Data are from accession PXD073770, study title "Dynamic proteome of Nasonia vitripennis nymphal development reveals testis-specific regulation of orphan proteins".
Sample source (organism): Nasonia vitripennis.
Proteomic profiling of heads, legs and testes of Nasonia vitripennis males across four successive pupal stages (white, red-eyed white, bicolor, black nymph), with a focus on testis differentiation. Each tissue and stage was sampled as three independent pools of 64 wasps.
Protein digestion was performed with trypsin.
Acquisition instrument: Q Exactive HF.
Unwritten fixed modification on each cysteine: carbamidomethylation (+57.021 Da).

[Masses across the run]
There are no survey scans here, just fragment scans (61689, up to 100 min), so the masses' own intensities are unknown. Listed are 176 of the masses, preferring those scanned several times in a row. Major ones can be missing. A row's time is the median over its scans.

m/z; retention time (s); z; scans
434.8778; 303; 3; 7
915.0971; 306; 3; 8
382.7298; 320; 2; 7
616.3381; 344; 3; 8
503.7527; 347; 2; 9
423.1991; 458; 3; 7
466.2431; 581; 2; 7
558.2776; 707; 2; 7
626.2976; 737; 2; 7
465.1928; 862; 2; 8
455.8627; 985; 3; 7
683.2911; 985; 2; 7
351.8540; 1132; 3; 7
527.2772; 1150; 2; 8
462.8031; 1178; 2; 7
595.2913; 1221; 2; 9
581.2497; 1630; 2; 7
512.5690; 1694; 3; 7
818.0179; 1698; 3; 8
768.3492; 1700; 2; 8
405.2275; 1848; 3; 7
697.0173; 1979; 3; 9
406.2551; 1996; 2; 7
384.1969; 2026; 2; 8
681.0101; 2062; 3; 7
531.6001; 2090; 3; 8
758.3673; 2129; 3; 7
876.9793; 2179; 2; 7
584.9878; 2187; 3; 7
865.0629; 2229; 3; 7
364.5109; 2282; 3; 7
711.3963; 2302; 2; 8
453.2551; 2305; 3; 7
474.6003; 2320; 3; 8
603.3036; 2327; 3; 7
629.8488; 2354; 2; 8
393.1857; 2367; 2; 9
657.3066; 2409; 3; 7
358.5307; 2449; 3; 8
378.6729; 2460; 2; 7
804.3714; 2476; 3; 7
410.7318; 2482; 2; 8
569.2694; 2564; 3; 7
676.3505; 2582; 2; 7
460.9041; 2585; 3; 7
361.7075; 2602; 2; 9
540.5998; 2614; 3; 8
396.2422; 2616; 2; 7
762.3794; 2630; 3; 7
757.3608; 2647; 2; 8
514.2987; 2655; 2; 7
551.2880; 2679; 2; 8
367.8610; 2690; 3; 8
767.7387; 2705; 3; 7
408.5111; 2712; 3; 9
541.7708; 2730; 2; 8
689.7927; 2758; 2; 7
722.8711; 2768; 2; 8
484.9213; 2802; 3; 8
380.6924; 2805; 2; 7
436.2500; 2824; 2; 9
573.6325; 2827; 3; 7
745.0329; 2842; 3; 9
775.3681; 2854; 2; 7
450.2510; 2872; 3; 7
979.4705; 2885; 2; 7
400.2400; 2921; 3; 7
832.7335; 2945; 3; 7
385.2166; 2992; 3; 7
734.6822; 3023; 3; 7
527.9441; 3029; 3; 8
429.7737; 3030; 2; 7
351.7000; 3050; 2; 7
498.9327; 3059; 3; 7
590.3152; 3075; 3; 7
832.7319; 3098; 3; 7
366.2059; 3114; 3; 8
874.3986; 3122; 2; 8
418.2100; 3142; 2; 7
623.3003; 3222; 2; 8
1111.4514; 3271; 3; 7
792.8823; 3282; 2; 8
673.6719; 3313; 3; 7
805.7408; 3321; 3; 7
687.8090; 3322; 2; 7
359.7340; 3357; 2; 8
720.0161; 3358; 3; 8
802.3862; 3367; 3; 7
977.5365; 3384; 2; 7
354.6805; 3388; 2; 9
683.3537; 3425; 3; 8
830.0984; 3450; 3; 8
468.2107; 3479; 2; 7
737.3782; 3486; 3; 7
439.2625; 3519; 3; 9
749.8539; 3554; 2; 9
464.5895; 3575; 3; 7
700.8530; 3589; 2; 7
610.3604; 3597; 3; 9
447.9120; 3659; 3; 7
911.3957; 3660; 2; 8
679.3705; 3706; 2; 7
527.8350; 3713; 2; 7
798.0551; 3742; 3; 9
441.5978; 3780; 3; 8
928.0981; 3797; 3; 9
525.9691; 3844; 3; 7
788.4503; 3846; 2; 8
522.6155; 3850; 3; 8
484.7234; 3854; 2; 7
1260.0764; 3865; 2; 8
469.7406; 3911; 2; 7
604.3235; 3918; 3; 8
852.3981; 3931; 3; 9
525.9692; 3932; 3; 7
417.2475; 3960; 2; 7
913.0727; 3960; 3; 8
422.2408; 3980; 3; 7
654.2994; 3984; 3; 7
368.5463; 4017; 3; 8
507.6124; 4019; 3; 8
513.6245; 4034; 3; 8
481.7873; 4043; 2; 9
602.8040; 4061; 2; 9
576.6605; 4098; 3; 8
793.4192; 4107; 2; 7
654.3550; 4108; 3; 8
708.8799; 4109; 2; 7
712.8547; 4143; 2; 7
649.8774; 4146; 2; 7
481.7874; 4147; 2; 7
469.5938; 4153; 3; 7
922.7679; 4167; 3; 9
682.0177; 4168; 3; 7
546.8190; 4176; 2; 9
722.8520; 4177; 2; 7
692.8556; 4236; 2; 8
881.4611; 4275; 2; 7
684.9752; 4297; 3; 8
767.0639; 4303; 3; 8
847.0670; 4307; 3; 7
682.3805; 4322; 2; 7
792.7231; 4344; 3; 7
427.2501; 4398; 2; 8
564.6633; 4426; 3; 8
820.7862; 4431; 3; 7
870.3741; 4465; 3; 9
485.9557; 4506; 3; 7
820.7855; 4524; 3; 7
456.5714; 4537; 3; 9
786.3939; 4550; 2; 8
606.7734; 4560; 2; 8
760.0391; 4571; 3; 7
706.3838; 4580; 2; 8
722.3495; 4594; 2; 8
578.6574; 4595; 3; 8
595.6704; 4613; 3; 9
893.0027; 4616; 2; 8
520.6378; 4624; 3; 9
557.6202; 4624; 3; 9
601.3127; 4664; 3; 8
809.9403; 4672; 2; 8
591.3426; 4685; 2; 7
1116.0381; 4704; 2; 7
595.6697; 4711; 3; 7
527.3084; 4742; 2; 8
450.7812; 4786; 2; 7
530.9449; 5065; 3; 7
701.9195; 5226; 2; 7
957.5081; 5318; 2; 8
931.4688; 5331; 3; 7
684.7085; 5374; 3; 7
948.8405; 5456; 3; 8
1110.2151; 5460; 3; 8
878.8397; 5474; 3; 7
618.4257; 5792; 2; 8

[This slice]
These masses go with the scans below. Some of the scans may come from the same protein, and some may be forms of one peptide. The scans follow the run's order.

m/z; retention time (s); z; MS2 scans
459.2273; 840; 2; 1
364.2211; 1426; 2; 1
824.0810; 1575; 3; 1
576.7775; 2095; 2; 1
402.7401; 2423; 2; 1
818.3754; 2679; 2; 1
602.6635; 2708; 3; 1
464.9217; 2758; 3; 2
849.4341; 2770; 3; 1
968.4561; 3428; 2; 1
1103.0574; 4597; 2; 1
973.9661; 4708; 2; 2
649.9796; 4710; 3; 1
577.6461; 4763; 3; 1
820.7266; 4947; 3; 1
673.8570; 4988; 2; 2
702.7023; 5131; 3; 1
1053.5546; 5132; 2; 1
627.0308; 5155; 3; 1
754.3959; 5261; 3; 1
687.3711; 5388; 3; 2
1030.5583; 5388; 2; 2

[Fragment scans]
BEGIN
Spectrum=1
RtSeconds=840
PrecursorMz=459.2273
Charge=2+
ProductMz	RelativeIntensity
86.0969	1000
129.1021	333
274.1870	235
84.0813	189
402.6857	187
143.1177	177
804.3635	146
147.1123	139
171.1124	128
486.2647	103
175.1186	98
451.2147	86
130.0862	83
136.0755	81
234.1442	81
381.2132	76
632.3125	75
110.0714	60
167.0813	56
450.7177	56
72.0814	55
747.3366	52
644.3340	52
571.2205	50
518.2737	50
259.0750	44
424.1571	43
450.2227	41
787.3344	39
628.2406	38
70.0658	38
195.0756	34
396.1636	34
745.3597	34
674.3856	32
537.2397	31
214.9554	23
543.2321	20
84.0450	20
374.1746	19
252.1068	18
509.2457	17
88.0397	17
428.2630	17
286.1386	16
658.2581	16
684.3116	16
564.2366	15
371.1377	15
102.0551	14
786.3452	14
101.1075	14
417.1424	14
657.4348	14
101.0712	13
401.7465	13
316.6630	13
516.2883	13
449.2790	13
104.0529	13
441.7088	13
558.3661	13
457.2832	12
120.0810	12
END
Peptide call: LGDNHFSK [confident]
Protein: UTP--glucose-1-phosphate uridylyltransferase (100122586, A0A7M7GF71)
Assignments:
mz,ion
84.0813,imm. K-NH3
86.0969,imm. L/I
88.0397,imm. D
101.1075,imm. K
110.0714,imm. H
120.0810,imm. F
129.1021,y1-H2O
130.0862,y1-NH3
143.1177,a2
147.1123,y1
171.1124,b2
234.1442,y2
252.1068,int NH
286.1386,b3
316.6630,y5 2+
374.1746,y6 2+
381.2132,y3
402.6857,y7 2+
424.1571,int GDNH
450.2227,precursor-H2O 2+
450.7177,precursor-NH3 2+
509.2457,a5
518.2737,y4
537.2397,b5
632.3125,y5
684.3116,b6
747.3366,y6
786.3452,y7-H2O
787.3344,y7-NH3
804.3635,y7

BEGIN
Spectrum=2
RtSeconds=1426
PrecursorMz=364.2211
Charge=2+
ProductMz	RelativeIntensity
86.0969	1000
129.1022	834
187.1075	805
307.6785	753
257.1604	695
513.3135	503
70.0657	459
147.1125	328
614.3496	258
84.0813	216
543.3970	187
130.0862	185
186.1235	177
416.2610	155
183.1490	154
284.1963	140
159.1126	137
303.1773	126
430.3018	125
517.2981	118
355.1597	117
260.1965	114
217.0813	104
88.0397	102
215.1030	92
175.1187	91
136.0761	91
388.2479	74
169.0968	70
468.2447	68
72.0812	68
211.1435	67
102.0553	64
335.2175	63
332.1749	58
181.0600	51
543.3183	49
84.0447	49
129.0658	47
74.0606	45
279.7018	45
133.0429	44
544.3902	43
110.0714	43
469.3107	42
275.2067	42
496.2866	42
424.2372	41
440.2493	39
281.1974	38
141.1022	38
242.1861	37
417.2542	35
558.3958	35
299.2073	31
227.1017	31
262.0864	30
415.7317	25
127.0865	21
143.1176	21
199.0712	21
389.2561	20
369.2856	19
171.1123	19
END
Peptide call: LPEGAIK [fairly confident]
Protein: UTP--glucose-1-phosphate uridylyltransferase (100122586, A0A7M7GF71)
Assignments:
mz,ion
70.0657,imm. P
84.0447,imm. E-H2O
84.0813,imm. K-NH3
86.0969,imm. L/I
102.0553,imm. E
129.1022,y1-H2O
130.0862,y1-NH3
147.1125,y1
183.1490,a2
211.1435,b2
242.1861,y2-H2O
260.1965,y2
307.6785,y6 2+
355.1597,int PEGA
440.2493,a5
468.2447,b5
517.2981,y5
614.3496,y6

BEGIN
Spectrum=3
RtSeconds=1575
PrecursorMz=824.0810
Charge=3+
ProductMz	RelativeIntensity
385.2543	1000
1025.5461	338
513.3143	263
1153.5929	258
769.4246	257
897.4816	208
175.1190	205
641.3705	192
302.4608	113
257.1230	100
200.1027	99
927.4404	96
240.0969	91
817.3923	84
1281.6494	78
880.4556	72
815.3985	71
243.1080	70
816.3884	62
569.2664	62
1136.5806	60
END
Peptide call: AQGTTGATGTVNQQQQQQQQPLR at M+2 [fairly confident]
Protein: Uncharacterized protein (A0A7M7HGT1)
Assignments:
mz,ion
175.1190,y1
200.1027,b2
240.0969,b3-NH3
243.1080,int NQ
257.1230,b3
385.2543,y3
513.3143,y4
569.2664,b7-H2O
641.3705,y5
769.4246,y6
880.4556,y7-NH3
897.4816,y7
927.4404,b11-H2O
1025.5461,y8
1136.5806,y9-NH3
1153.5929,y9
1281.6494,y10

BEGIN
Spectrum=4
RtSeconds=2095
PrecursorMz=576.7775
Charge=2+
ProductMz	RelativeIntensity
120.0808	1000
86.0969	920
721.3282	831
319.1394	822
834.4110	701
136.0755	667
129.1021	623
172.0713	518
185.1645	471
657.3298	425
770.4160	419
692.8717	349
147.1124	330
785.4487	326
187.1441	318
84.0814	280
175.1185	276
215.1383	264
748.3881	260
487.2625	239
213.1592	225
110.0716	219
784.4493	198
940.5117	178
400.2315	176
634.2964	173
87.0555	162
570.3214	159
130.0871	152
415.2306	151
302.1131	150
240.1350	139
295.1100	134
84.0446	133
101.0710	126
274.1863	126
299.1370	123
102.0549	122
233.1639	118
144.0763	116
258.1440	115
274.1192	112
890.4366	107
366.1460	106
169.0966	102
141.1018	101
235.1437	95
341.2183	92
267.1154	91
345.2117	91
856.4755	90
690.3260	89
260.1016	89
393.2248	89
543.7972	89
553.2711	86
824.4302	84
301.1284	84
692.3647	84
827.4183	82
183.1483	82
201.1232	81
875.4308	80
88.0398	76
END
Peptide call: NGFLSM[Oxidation]SPQR [confident]
Protein: UTP--glucose-1-phosphate uridylyltransferase (100122586, A0A7M7GF71)
Assignments:
mz,ion
84.0446,imm. Q-NH3
86.0969,imm. L/I
87.0555,a1
101.0710,imm. Q
120.0808,imm. F
144.0763,a2
172.0713,b2
175.1185,y1
201.1232,int LS
301.1284,b3-H2O
302.1131,b3-NH3
319.1394,b3
400.2315,y3
487.2625,y4
634.2964,y5
657.3298,y6-CH4SO
721.3282,y6
770.4160,y7-CH4SO
834.4110,y7

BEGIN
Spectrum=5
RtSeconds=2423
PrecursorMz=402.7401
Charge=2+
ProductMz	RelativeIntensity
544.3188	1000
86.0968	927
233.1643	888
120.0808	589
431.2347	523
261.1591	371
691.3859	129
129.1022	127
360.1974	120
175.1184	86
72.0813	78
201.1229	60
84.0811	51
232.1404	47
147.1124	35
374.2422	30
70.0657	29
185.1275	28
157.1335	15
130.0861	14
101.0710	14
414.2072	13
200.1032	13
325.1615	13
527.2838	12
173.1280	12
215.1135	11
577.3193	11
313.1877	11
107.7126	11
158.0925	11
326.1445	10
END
Peptide call: LFLAQGR [confident]
Protein: UTP--glucose-1-phosphate uridylyltransferase (100122586, A0A7M7GF71)
Assignments:
mz,ion
86.0968,imm. L/I
101.0710,imm. Q
120.0808,imm. F
157.1335,int LA-CO
158.0925,y1-NH3
175.1184,y1
185.1275,int LA
200.1032,int AQ
215.1135,y2-NH3
232.1404,y2
233.1643,a2
261.1591,b2
313.1877,int LAQ
360.1974,y3
374.2422,b3
414.2072,y4-NH3
431.2347,y4
544.3188,y5
691.3859,y6

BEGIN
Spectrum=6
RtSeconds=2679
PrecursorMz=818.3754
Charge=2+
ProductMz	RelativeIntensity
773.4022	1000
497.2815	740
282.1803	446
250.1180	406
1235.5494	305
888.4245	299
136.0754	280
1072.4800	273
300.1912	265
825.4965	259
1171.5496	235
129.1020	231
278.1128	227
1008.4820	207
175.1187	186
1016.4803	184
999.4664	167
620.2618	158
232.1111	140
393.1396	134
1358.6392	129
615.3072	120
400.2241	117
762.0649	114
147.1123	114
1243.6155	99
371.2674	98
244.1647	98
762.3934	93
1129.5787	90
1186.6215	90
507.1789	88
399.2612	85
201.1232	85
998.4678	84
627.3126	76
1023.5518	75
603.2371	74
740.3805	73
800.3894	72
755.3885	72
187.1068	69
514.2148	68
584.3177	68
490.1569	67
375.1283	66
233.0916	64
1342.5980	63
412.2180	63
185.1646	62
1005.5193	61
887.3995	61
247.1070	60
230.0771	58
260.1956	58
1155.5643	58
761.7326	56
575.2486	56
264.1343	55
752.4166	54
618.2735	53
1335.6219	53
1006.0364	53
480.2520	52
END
Peptide call: NYDNLQDPGTEEIK [confident]
Protein: UTP--glucose-1-phosphate uridylyltransferase (100122586, A0A7M7GF71)
Assignments:
mz,ion
129.1020,y1-H2O
136.0754,imm. Y
147.1123,y1
230.0771,int DN
250.1180,a2
260.1956,y2
278.1128,b2
375.1283,b3-H2O
393.1396,b3
490.1569,b4-NH3
507.1789,b4
514.2148,int PGTEE
603.2371,b5-NH3
620.2618,b5
755.3885,y7-H2O
773.4022,y7
888.4245,y8
998.4678,y9-H2O
999.4664,y9-NH3
1016.4803,y9
1129.5787,y10
1243.6155,y11
1358.6392,y12
Apparently also in the isolation window: VSLVYGQM[Oxidation]NEPPGAR [z=2] - y1 175.1187, b2 187.1068, b3 300.1912, b4 399.2612, y5 497.2815, y8 887.3995, b9 1008.4820, y10 1072.4800, y11 1235.5494

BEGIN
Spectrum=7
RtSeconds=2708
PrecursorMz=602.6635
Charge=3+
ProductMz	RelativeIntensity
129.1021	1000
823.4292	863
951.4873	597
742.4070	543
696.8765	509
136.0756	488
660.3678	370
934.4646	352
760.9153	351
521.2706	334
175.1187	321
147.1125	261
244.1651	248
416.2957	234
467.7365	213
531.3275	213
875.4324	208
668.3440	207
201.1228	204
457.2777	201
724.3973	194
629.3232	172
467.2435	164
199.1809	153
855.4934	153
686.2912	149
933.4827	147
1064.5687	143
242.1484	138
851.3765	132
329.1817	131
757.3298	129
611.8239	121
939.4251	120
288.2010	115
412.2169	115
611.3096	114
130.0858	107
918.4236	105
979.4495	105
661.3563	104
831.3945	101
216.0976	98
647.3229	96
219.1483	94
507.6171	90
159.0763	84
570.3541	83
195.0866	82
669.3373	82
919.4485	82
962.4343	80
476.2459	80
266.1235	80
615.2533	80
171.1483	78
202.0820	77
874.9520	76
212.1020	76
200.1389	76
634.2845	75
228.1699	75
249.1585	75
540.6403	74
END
Peptide call: ADVKGGTLIQYEDKLR [confident]
Protein: UTP--glucose-1-phosphate uridylyltransferase (100122586, A0A7M7GF71)
Assignments:
mz,ion
136.0756,imm. Y
159.0763,a2
175.1187,y1
200.1389,y3-NH3 2+
216.0976,int GGT
228.1699,int VK
242.1484,int IQ
288.2010,y2
329.1817,int GGTL
412.2169,y6 2+
416.2957,y3
467.2435,y7-H2O 2+
467.7365,y7-NH3 2+
476.2459,y7 2+
507.6171,y13 3+
531.3275,y4
540.6403,y14 3+
611.3096,b7-H2O
629.3232,b7
660.3678,y5
696.8765,y12 2+
724.3973,b8-H2O
742.4070,b8
760.9153,y13 2+
823.4292,y6
855.4934,b9
933.4827,y7-H2O
934.4646,y7-NH3
951.4873,y7
1064.5687,y8

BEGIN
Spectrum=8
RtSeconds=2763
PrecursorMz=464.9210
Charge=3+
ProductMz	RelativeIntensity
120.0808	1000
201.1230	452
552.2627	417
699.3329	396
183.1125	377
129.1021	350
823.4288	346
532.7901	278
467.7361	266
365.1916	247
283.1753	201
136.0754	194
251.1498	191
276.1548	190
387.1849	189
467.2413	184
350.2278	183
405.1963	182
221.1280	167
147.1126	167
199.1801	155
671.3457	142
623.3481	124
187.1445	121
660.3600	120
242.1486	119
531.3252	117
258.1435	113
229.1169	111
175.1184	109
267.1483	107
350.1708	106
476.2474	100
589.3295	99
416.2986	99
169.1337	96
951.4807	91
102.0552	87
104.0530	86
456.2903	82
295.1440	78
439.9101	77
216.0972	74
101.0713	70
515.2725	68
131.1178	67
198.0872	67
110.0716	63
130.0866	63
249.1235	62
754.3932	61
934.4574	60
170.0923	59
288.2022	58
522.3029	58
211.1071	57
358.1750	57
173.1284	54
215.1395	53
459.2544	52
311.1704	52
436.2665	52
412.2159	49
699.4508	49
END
Against scan 7, this peptide measures about 413.23 Da lighter. The peaks in common include scan 7's y2, y3, y4, y5, y6, y6 2+, y7 and y7 2+. Moved by the same mass: scan 7's b7 to 216.0972 (b3 here).
Peptide call: GGTLIQYEDKLR [confident]
Protein: UTP--glucose-1-phosphate uridylyltransferase (100122586, A0A7M7GF71)
Assignments:
mz,ion
101.0713,imm. Q
102.0552,imm. E
136.0754,imm. Y
175.1184,y1
198.0872,b3-H2O
216.0972,b3
288.2022,y2
311.1704,b4-H2O
412.2159,y6 2+
416.2986,y3
467.2413,y7-H2O 2+
467.7361,y7-NH3 2+
476.2474,y7 2+
531.3252,y4
532.7901,y8 2+
589.3295,y9 2+
660.3600,y5
823.4288,y6
934.4574,y7-NH3
951.4807,y7

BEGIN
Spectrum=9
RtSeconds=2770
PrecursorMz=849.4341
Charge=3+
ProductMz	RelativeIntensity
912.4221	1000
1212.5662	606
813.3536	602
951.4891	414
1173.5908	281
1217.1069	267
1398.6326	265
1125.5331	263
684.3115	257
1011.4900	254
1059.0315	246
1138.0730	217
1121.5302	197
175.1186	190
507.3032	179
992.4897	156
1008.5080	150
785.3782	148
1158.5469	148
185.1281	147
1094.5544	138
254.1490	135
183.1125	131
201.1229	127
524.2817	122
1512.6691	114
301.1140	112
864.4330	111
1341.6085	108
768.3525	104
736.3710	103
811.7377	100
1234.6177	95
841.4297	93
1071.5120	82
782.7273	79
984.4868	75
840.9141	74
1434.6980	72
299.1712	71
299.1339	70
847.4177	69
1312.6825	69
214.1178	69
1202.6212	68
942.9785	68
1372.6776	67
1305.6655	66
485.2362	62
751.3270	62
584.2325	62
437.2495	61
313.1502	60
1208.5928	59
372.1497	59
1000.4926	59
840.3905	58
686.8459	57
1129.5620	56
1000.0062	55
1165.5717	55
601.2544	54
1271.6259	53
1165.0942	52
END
Peptide call: ISASATNPLEKEAIEQQNDGFKR [confident]
Protein: UTP--glucose-1-phosphate uridylyltransferase (100122586, A0A7M7GF71)
Assignments:
mz,ion
175.1186,y1
183.1125,b2-H2O
201.1229,b2
254.1490,b3-H2O
313.1502,int TNP
507.3032,y4
736.3710,y6
782.7273,y21 3+
811.7377,y22 3+
847.4177,y7-NH3
864.4330,y7
942.9785,y16-NH3 2+
951.4891,y16 2+
984.4868,b10
992.4897,y8
1000.0062,y17-NH3 2+
1008.5080,y17 2+
1011.4900,b19-H2O 2+
1059.0315,y18 2+
1094.5544,y19 2+
1121.5302,y9
1129.5620,y20-NH3 2+
1138.0730,y20 2+
1173.5908,y21 2+
1208.5928,y22-NH3 2+
1217.1069,y22 2+
1234.6177,y10
1305.6655,y11
1312.6825,b13
1434.6980,y12
Apparently also in the isolation window: ALNGESNVVECSYVR [z=2] - b2 185.1281, b3 299.1712, y3 437.2495, b5 485.2362, y4 524.2817, y5 684.3115, b8 785.3782, y6 813.3536, y7 912.4221, y9 1125.5331, y10 1212.5662, y11 1341.6085, y12 1398.6326, y13 1512.6691

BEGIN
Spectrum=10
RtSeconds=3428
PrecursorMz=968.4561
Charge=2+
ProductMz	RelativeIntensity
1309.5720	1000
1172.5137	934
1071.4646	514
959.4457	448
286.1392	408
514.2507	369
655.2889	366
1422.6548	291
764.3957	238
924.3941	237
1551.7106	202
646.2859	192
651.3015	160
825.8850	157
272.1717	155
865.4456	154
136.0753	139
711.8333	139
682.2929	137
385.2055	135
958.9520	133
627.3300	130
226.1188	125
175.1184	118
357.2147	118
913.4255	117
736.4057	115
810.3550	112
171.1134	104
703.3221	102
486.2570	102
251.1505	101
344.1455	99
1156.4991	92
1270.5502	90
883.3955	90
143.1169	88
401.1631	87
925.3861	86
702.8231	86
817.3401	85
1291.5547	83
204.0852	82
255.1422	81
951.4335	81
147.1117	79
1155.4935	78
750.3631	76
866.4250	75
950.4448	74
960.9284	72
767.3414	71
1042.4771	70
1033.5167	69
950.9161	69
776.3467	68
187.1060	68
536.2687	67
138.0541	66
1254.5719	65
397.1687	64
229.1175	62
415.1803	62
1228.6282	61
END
Peptide call: GIDVEIHTFNQSCYPR [confident]
Protein: UTP--glucose-1-phosphate uridylyltransferase (100122586, A0A7M7GF71)
Assignments:
mz,ion
136.0753,imm. Y
143.1169,a2
171.1134,b2
175.1184,y1
229.1175,int ID
251.1505,int IH
255.1422,y2-NH3
272.1717,y2
286.1392,b3
344.1455,int DVE
357.2147,a4
385.2055,b4
486.2570,a5
514.2507,b5
627.3300,b6
646.2859,y10-H2O 2+
655.2889,y10 2+
682.2929,y5
702.8231,y11-H2O 2+
703.3221,y11-NH3 2+
711.8333,y11 2+
764.3957,b7
767.3414,y12-H2O 2+
776.3467,y12 2+
810.3550,y6
825.8850,y13 2+
865.4456,b8
883.3955,y14 2+
924.3941,y7
959.4457,precursor-H2O 2+
1071.4646,y8
1155.4935,y9-NH3
1156.4991,y9-NH3 isotope
1172.5137,y9
1291.5547,y10-H2O
1309.5720,y10
1422.6548,y11
1551.7106,y12

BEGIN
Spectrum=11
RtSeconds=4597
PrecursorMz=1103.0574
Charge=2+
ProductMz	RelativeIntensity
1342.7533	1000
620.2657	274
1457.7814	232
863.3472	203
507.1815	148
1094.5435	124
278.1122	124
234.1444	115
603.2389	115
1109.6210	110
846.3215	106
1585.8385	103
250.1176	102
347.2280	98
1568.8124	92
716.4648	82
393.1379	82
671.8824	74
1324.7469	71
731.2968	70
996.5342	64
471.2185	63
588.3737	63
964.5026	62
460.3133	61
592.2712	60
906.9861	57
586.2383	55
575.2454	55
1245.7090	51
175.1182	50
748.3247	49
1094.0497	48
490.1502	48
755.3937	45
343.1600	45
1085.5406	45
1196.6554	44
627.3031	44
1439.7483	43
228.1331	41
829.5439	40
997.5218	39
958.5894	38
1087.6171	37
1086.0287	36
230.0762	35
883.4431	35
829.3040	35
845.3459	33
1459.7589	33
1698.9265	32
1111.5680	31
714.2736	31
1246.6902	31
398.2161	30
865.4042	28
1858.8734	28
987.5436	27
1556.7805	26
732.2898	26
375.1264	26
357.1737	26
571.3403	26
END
Compared with scan 6, the neutral mass is about 569.36 Da heavier. Recurring here: that scan's b2, b3, b4 and b5. Moved by the same mass: scan 6's y1 to 716.4648 (y6 here), y2 to 829.5439 (y7 here), y7 to 1342.7533 (y12 here), y8 to 1457.7814 (y13 here), y9 to 1585.8385 (y14 here).
Peptide call: NYDNLQDPGTEEIKQLLSK [confident]
Protein: UTP--glucose-1-phosphate uridylyltransferase (100122586, A0A7M7GF71)
Assignments:
mz,ion
228.1331,int NL
230.0762,int DN
234.1444,y2
250.1176,a2
278.1122,b2
343.1600,int DNL
347.2280,y3
357.1737,int LQD
375.1264,b3-H2O
393.1379,b3
460.3133,y4
471.2185,int DNLQ
490.1502,b4-NH3
507.1815,b4
571.3403,y5-NH3
588.3737,y5
592.2712,a5
603.2389,b5-NH3
620.2657,b5
671.8824,y12 2+
716.4648,y6
731.2968,b6-NH3
748.3247,b6
829.5439,y7
845.3459,b7-H2O
846.3215,b7-NH3
863.3472,b7
906.9861,y16 2+
958.5894,y8
964.5026,y17 2+
1094.0497,precursor-H2O 2+
1094.5435,precursor-NH3 2+
1245.7090,y11
1324.7469,y12-H2O
1342.7533,y12
1457.7814,y13
1568.8124,y14-NH3
1585.8385,y14
1698.9265,y15
1858.8734,b16

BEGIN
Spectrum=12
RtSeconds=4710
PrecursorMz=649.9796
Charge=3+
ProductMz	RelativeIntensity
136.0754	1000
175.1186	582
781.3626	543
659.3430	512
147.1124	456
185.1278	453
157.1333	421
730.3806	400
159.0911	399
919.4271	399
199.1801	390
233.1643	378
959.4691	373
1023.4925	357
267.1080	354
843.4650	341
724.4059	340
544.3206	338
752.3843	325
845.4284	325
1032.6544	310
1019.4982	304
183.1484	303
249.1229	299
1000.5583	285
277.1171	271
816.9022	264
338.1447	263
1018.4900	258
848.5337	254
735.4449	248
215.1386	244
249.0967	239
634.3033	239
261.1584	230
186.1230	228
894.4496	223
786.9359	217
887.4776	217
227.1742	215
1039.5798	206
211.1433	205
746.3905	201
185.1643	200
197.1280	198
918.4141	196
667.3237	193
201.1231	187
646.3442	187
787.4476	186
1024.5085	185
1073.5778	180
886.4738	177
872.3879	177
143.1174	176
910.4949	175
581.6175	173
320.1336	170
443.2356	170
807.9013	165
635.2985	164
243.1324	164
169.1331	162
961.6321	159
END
Peptide call: FLEEDGPSLNWDQIQR at M+1 [fairly confident]
Protein: UTP--glucose-1-phosphate uridylyltransferase (100122586, A0A7M7GF71)
Assignments:
mz,ion
159.0911,imm. W
175.1186,y1
233.1643,a2
261.1584,b2
544.3206,y4
659.3430,y5
845.4284,y6
959.4691,y7

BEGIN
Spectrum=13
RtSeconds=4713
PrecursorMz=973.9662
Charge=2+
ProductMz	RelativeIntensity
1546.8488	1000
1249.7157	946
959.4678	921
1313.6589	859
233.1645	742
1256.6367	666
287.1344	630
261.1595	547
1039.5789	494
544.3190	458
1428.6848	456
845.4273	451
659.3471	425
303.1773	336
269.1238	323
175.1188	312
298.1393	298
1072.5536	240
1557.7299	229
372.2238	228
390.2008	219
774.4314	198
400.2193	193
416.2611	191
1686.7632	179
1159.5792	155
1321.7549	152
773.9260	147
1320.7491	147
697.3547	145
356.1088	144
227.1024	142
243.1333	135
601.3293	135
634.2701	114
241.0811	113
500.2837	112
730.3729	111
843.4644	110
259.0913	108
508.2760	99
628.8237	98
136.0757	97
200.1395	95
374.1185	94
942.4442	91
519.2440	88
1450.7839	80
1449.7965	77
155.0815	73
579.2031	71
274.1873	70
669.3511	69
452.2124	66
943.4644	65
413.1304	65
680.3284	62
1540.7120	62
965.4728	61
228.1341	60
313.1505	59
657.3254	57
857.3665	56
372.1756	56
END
Peptide call: FLEEDGPSLNWDQIQR [confident]
Protein: UTP--glucose-1-phosphate uridylyltransferase (100122586, A0A7M7GF71)
Assignments:
mz,ion
155.0815,int GP
175.1188,y1
200.1395,int LN-CO
228.1341,int LN
233.1645,a2
241.0811,int EE-H2O
243.1333,int LE
259.0913,int EE
261.1595,b2
303.1773,y2
356.1088,int EED-H2O
372.1756,int LEE
374.1185,int EED
390.2008,b3
416.2611,y3
519.2440,b4
544.3190,y4
628.8237,y10 2+
634.2701,b5
659.3471,y5
845.4273,y6
857.3665,b8-H2O
942.4442,y7-NH3
959.4678,y7
1072.5536,y8
1159.5792,y9
1256.6367,y10
1313.6589,y11
1428.6848,y12
1540.7120,y13-NH3
1557.7299,y13
1686.7632,y14
Apparently also in the isolation window: ATNLPEAPLPVIETPEVR [z=2] - y2 274.1873, b3 287.1344, b4 400.2193, y4 500.2837, y5 601.3293, b7 697.3547, y6 730.3729, y9 1039.5789, y11 1249.7157, y12 1320.7491, y13 1449.7965, y14 1546.8488

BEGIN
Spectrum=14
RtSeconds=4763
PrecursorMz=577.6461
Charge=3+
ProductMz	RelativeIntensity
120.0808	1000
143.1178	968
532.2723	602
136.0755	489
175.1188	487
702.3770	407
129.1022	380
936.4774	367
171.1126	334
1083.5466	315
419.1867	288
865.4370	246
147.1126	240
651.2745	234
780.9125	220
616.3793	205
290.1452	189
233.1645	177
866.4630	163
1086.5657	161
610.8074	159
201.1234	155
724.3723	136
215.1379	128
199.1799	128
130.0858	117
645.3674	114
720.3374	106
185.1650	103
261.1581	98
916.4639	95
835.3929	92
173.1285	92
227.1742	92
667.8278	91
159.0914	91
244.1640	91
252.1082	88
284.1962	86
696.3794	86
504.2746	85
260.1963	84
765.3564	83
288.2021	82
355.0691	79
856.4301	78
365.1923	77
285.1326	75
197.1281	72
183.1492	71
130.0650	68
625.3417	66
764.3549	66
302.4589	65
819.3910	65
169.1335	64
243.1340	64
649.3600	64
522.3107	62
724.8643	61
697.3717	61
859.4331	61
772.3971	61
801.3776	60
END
Peptide call: GILLNHFAYGILEDR [confident]
Protein: Large ribosomal subunit protein mL39 (100115785, A0A7M7G869)
Assignments:
mz,ion
120.0808,imm. F
136.0755,imm. Y
143.1178,a2
171.1126,b2
175.1188,y1
199.1799,int IL-CO
215.1379,int LE-CO
227.1742,int IL
243.1340,int LE
252.1082,int NH
284.1962,b3
285.1326,int HF
290.1452,y2
365.1923,int LNH
419.1867,y3
532.2723,y4
610.8074,y10 2+
667.8278,y11 2+
702.3770,y6
724.3723,y12 2+
772.3971,y13-NH3 2+
780.9125,y13 2+
865.4370,y7
936.4774,y8
1083.5466,y9
1086.5657,b10

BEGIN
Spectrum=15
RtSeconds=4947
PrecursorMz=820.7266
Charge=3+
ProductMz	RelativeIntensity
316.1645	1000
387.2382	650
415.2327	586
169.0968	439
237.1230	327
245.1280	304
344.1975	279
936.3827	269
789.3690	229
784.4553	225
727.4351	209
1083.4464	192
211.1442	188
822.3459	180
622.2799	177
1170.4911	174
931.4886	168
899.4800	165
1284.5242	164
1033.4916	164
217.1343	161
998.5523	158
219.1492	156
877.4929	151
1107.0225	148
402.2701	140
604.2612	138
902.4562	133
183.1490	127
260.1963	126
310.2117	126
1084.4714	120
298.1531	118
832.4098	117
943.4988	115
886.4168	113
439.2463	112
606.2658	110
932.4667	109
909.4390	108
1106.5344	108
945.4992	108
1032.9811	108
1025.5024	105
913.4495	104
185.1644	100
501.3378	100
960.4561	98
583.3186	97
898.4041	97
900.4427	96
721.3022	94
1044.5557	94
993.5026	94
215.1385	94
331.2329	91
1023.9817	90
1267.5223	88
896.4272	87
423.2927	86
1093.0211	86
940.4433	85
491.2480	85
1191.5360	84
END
Peptide call: TYGSNVPLVLMNSFNTDDDTQK at M+1 [fairly confident]
Protein: UTP--glucose-1-phosphate uridylyltransferase (100122586, A0A7M7GF71)
Assignments:
mz,ion
237.1230,a2
310.2117,int VPL
344.1975,int VLM
423.2927,int PLVL
491.2480,y4
604.2612,b6-H2O
606.2658,y5
622.2799,b6
721.3022,y6
822.3459,y7
832.4098,b8
931.4886,b9
936.3827,y8
960.4561,y17-NH3 2+
1044.5557,b10
1083.4464,y9
1170.4911,y10
1267.5223,y11-NH3
1284.5242,y11

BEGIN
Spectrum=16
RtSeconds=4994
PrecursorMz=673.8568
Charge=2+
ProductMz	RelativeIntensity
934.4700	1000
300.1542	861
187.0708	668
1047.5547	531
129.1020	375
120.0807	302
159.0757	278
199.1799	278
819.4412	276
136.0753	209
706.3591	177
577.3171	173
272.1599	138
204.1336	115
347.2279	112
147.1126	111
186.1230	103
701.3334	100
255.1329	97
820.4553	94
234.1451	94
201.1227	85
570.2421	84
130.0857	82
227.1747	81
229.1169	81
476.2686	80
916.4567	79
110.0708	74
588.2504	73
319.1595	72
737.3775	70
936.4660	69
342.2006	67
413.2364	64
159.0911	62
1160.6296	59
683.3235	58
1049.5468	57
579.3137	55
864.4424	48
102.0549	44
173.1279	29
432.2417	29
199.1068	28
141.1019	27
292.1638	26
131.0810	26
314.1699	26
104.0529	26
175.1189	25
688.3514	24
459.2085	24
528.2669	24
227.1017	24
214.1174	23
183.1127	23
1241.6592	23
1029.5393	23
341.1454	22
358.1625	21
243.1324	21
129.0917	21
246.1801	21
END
Peptide call: DALIDLETELSK [confident]
Protein: UTP--glucose-1-phosphate uridylyltransferase (100122586, A0A7M7GF71)
Assignments:
mz,ion
102.0549,imm. E
129.1020,y1-H2O
130.0857,y1-NH3
147.1126,y1
159.0757,a2
173.1279,int LS-CO
183.1127,int LS-H2O
187.0708,b2
199.1799,int LI-CO
201.1227,int LS
227.1747,int LI
229.1169,int ID
234.1451,y2
243.1324,int LE
272.1599,a3
300.1542,b3
342.2006,int LID
347.2279,y3
358.1625,int DLE
413.2364,b4
459.2085,int DLET
476.2686,y4
528.2669,b5
577.3171,y5
688.3514,y6-H2O
706.3591,y6
819.4412,y7
916.4567,y8-H2O
934.4700,y8
1029.5393,y9-H2O
1047.5547,y9
1160.6296,y10

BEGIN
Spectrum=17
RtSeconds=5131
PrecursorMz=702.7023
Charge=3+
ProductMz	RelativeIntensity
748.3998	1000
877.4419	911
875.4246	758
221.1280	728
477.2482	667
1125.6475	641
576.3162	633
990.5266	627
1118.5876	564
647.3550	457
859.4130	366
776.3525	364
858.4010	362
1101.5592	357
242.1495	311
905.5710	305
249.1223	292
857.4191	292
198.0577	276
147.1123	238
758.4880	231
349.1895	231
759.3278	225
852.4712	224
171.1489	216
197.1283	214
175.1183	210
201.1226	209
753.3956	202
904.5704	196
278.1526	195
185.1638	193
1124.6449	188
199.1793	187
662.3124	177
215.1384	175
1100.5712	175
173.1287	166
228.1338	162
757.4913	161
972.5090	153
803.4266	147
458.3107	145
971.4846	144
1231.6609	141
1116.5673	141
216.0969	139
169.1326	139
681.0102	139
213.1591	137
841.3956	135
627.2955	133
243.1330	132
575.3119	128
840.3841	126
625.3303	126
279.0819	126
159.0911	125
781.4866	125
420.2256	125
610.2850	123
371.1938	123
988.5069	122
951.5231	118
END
Peptide call: TFENGLNVIQLETAVGAAMK [confident]
Protein: UTP--glucose-1-phosphate uridylyltransferase (100122586, A0A7M7GF71)
Assignments:
mz,ion
147.1123,y1
185.1638,int VI-CO
213.1591,int VI
215.1384,int LE-CO
221.1280,a2
228.1338,int LN
242.1495,int IQ
243.1330,int LE
249.1223,b2
278.1526,y2
349.1895,y3
371.1938,int QLE
420.2256,y4
477.2482,y5
576.3162,y6
647.3550,y7
662.3124,b6
748.3998,y8
759.3278,b7-NH3
776.3525,b7
857.4191,b8-H2O
858.4010,b8-NH3
875.4246,b8
877.4419,y9
971.4846,b9-NH3
972.5090,y10-H2O
988.5069,b9
990.5266,y10
1100.5712,y11-H2O
1101.5592,y11-NH3
1116.5673,b10
1118.5876,y11
1231.6609,y12

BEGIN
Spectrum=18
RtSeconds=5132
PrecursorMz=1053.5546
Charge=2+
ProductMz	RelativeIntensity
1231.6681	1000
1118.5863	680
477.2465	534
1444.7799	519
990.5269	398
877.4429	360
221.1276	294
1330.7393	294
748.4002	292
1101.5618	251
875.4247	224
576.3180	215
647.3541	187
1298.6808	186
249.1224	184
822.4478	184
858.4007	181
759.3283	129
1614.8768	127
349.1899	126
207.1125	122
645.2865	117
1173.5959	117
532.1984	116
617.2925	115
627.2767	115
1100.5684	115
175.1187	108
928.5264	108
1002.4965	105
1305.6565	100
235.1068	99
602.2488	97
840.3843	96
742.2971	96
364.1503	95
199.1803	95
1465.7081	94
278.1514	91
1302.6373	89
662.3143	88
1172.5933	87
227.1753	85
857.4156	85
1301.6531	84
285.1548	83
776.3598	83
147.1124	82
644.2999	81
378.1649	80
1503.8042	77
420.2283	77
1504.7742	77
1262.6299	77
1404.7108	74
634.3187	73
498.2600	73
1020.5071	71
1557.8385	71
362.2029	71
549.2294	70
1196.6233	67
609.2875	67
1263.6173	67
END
The same neutral mass as scan 17, at another charge and at about the same time. The peaks in common include scan 17's y5, y6, y7, y8, y9, y10, y11 and y12.
Peptide call: TFENGLNVIQLETAVGAAMK [fairly confident]
Protein: UTP--glucose-1-phosphate uridylyltransferase (100122586, A0A7M7GF71)
Assignments:
mz,ion
147.1124,y1
221.1276,a2
249.1224,b2
278.1514,y2
285.1548,int NGL
349.1899,y3
378.1649,b3
420.2283,y4
477.2465,y5
532.1984,b5-NH3
549.2294,b5
576.3180,y6
634.3187,a6
644.2999,b6-H2O
645.2865,b6-NH3
647.3541,y7
662.3143,b6
748.4002,y8
759.3283,b7-NH3
776.3598,b7
857.4156,b8-H2O
858.4007,b8-NH3
875.4247,b8
877.4429,y9
990.5269,y10
1100.5684,y11-H2O
1101.5618,y11-NH3
1118.5863,y11
1231.6681,y12
1330.7393,y13
1444.7799,y14
1614.8768,y16

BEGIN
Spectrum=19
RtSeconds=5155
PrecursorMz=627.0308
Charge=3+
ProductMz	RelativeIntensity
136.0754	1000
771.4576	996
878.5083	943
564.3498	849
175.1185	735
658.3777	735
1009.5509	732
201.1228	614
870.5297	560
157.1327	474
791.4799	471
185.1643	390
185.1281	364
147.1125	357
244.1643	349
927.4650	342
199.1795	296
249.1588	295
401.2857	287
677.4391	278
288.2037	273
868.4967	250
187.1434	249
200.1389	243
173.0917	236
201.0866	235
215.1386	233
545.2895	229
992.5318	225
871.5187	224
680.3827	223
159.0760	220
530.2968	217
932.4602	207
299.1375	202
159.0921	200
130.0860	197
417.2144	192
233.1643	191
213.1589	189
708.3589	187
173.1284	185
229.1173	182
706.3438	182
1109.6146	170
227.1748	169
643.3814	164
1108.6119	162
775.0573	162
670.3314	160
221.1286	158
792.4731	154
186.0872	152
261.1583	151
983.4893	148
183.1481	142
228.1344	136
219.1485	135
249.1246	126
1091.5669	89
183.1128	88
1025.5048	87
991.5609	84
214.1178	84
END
Peptide call: KTSDLLLVMSNLYILR [confident]
Protein: UTP--glucose-1-phosphate uridylyltransferase (100122586, A0A7M7GF71)
Assignments:
mz,ion
136.0754,imm. Y
159.0921,b3 2+
175.1185,y1
185.1643,int LV-CO
199.1795,int LL-CO
200.1389,int NL-CO
201.1228,int DL-CO
213.1589,int LV
227.1748,int LL
228.1344,int NL
229.1173,int DL
288.2037,y2
401.2857,y3
545.2895,b5
564.3498,y4
658.3777,b6
677.4391,y5
771.4576,b7
791.4799,y6
870.5297,b8
878.5083,y7
992.5318,y8-NH3
1009.5509,y8
1108.6119,y9
1109.6146,y9 isotope

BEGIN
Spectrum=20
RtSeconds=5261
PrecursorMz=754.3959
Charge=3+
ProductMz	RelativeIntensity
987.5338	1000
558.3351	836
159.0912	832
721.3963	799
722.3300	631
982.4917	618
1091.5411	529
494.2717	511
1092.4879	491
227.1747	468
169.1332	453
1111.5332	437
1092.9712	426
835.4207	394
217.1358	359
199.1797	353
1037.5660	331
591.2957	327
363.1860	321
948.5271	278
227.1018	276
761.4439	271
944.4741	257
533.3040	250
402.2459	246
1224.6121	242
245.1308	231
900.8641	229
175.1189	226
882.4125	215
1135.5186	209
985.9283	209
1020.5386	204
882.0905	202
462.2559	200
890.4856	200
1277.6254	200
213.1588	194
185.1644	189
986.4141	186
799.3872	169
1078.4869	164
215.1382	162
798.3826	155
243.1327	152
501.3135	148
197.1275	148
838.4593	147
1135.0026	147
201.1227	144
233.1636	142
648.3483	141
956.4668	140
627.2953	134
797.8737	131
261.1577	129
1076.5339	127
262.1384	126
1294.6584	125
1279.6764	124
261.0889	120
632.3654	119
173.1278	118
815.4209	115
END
Peptide call: LLLGPENTAQIEFLMEVTDK [confident]
Protein: UTP--glucose-1-phosphate uridylyltransferase (100122586, A0A7M7GF71)
Assignments:
mz,ion
199.1797,a2
227.1747,b2
262.1384,y2
363.1860,y3
462.2559,y4
591.2957,y5
722.3300,y6
835.4207,y7
838.4593,b8
982.4917,y8
1020.5386,b10-NH3
1037.5660,b10
1111.5332,y9
1224.6121,y10
1279.6764,b12

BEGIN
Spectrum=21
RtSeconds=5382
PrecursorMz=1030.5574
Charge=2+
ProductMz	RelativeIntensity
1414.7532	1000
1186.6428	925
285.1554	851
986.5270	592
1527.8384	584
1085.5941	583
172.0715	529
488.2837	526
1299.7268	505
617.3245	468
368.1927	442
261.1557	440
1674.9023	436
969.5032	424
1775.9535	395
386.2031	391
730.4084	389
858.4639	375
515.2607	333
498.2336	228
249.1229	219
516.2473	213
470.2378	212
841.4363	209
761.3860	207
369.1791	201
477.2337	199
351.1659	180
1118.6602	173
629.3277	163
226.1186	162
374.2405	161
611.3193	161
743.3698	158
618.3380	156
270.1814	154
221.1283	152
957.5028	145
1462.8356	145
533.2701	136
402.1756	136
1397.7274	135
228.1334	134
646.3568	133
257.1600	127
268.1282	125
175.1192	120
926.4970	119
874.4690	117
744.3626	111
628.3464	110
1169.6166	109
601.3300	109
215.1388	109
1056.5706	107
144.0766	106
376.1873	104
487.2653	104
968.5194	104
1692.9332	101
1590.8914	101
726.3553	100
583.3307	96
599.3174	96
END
Peptide call: NGLTFLDLTVQQLENLNK [confident]
Protein: UTP--glucose-1-phosphate uridylyltransferase (100122586, A0A7M7GF71)
Assignments:
mz,ion
144.0766,a2
172.0715,b2
215.1388,int LT
221.1283,int TF-CO
228.1334,int VQ
249.1229,int TF
257.1600,a3
261.1557,y2
268.1282,b3-NH3
285.1554,b3
368.1927,b4-H2O
369.1791,b4-NH3
374.2405,y3
376.1873,int FLD
386.2031,b4
477.2337,int TFLD
488.2837,y4
515.2607,b5-H2O
516.2473,b5-NH3
533.2701,b5
599.3174,y5-H2O
617.3245,y5
628.3464,b6-H2O
629.3277,b6-NH3
646.3568,b6
730.4084,y6
743.3698,b7-H2O
744.3626,b7-NH3
761.3860,b7
841.4363,y7-NH3
858.4639,y7
874.4690,b8
957.5028,b9-H2O
968.5194,y8-H2O
969.5032,y8-NH3
986.5270,y8
1056.5706,b10-H2O
1085.5941,y9
1169.6166,y10-NH3
1186.6428,y10
1299.7268,y11
1397.7274,y12-NH3
1414.7532,y12
1527.8384,y13
1674.9023,y14
1775.9535,y15

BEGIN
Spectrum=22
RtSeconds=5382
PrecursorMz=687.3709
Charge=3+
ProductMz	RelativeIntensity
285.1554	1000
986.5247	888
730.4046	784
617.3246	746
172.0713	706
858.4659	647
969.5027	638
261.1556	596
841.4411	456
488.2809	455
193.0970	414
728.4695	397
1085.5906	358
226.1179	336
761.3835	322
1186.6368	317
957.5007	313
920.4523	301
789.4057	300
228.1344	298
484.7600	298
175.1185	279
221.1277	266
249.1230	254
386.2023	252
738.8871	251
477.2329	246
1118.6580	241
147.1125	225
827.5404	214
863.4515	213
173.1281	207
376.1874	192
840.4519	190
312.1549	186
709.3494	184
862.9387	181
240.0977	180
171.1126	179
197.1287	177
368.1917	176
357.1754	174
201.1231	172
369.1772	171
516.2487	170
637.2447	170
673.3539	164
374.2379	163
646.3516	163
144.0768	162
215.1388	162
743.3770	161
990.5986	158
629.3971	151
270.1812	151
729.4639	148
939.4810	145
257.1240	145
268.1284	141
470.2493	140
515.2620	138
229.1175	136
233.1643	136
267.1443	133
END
The same neutral mass as scan 21, at another charge and at about the same time. Recurring here: scan 21's y3, y4, y5, y6, y7, y8, y9 and y10.
Peptide call: NGLTFLDLTVQQLENLNK [confident]
Protein: UTP--glucose-1-phosphate uridylyltransferase (100122586, A0A7M7GF71)
Assignments:
mz,ion
144.0768,a2
147.1125,y1
171.1126,int GL
172.0713,b2
173.1281,int TV-CO
197.1287,int LT-H2O
201.1231,int TV
215.1388,int LT
221.1277,int TF-CO
228.1344,int VQ
229.1175,int LD
249.1230,int TF
257.1240,int QQ
261.1556,y2
267.1443,b3-H2O
268.1284,b3-NH3
285.1554,b3
357.1754,int LEN
368.1917,b4-H2O
369.1772,b4-NH3
374.2379,y3
376.1874,int FLD
386.2023,b4
477.2329,int TFLD
484.7600,y8-H2O 2+
488.2809,y4
515.2620,b5-H2O
516.2487,b5-NH3
617.3246,y5
646.3516,b6
730.4046,y6
743.3770,b7-H2O
761.3835,b7
840.4519,y7-H2O
841.4411,y7-NH3
858.4659,y7
957.5007,b9-H2O
969.5027,y8-NH3
986.5247,y8
1085.5906,y9
1186.6368,y10

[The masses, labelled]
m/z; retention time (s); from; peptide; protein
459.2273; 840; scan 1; LGDNHFSK; UTP--glucose-1-phosphate uridylyltransferase (A0A7M7GF71)
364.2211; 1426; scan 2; LPEGAIK; UTP--glucose-1-phosphate uridylyltransferase (A0A7M7GF71)
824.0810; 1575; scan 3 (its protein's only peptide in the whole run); AQGTTGATGTVNQQQQQQQQPLR at M+2; Uncharacterized protein (A0A7M7HGT1) (rests on one peptide)
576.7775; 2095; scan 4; NGFLSM[Oxidation]SPQR; UTP--glucose-1-phosphate uridylyltransferase (A0A7M7GF71)
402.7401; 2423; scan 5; LFLAQGR; UTP--glucose-1-phosphate uridylyltransferase (A0A7M7GF71)
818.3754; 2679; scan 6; NYDNLQDPGTEEIK; UTP--glucose-1-phosphate uridylyltransferase (A0A7M7GF71)
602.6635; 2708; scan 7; ADVKGGTLIQYEDKLR; UTP--glucose-1-phosphate uridylyltransferase (A0A7M7GF71)
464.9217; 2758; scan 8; GGTLIQYEDKLR; UTP--glucose-1-phosphate uridylyltransferase (A0A7M7GF71)
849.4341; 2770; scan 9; ISASATNPLEKEAIEQQNDGFKR; UTP--glucose-1-phosphate uridylyltransferase (A0A7M7GF71)
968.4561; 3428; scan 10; GIDVEIHTFNQSCYPR; UTP--glucose-1-phosphate uridylyltransferase (A0A7M7GF71)
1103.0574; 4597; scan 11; NYDNLQDPGTEEIKQLLSK; UTP--glucose-1-phosphate uridylyltransferase (A0A7M7GF71)
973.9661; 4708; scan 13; FLEEDGPSLNWDQIQR; UTP--glucose-1-phosphate uridylyltransferase (A0A7M7GF71)
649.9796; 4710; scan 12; FLEEDGPSLNWDQIQR at M+1; UTP--glucose-1-phosphate uridylyltransferase (A0A7M7GF71)
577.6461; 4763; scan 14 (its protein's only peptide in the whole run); GILLNHFAYGILEDR; Large ribosomal subunit protein mL39 (A0A7M7G869) (rests on one peptide)
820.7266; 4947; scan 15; TYGSNVPLVLMNSFNTDDDTQK at M+1; UTP--glucose-1-phosphate uridylyltransferase (A0A7M7GF71)
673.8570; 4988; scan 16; DALIDLETELSK; UTP--glucose-1-phosphate uridylyltransferase (A0A7M7GF71)
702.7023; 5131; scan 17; TFENGLNVIQLETAVGAAMK; UTP--glucose-1-phosphate uridylyltransferase (A0A7M7GF71)
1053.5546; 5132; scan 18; TFENGLNVIQLETAVGAAMK; UTP--glucose-1-phosphate uridylyltransferase (A0A7M7GF71)
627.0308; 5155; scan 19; KTSDLLLVMSNLYILR; UTP--glucose-1-phosphate uridylyltransferase (A0A7M7GF71)
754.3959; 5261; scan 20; LLLGPENTAQIEFLMEVTDK; UTP--glucose-1-phosphate uridylyltransferase (A0A7M7GF71)
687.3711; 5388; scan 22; NGLTFLDLTVQQLENLNK; UTP--glucose-1-phosphate uridylyltransferase (A0A7M7GF71)
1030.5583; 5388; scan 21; NGLTFLDLTVQQLENLNK; UTP--glucose-1-phosphate uridylyltransferase (A0A7M7GF71)

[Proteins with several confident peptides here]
- Scans 1, 2, 4, 5, 6, 7, 8, 9, 10, 11, 12, 13, 15, 16, 17, 18, 19, 20, 21 and 22: 17 peptides of UTP--glucose-1-phosphate uridylyltransferase (100122586, A0A7M7GF71). These scans cover residues 30-64, 69-110, 137-176, 183-198, 240-246, 268-287, 290-305, 360-379, 399-424 and 434-441 of its 511 residues.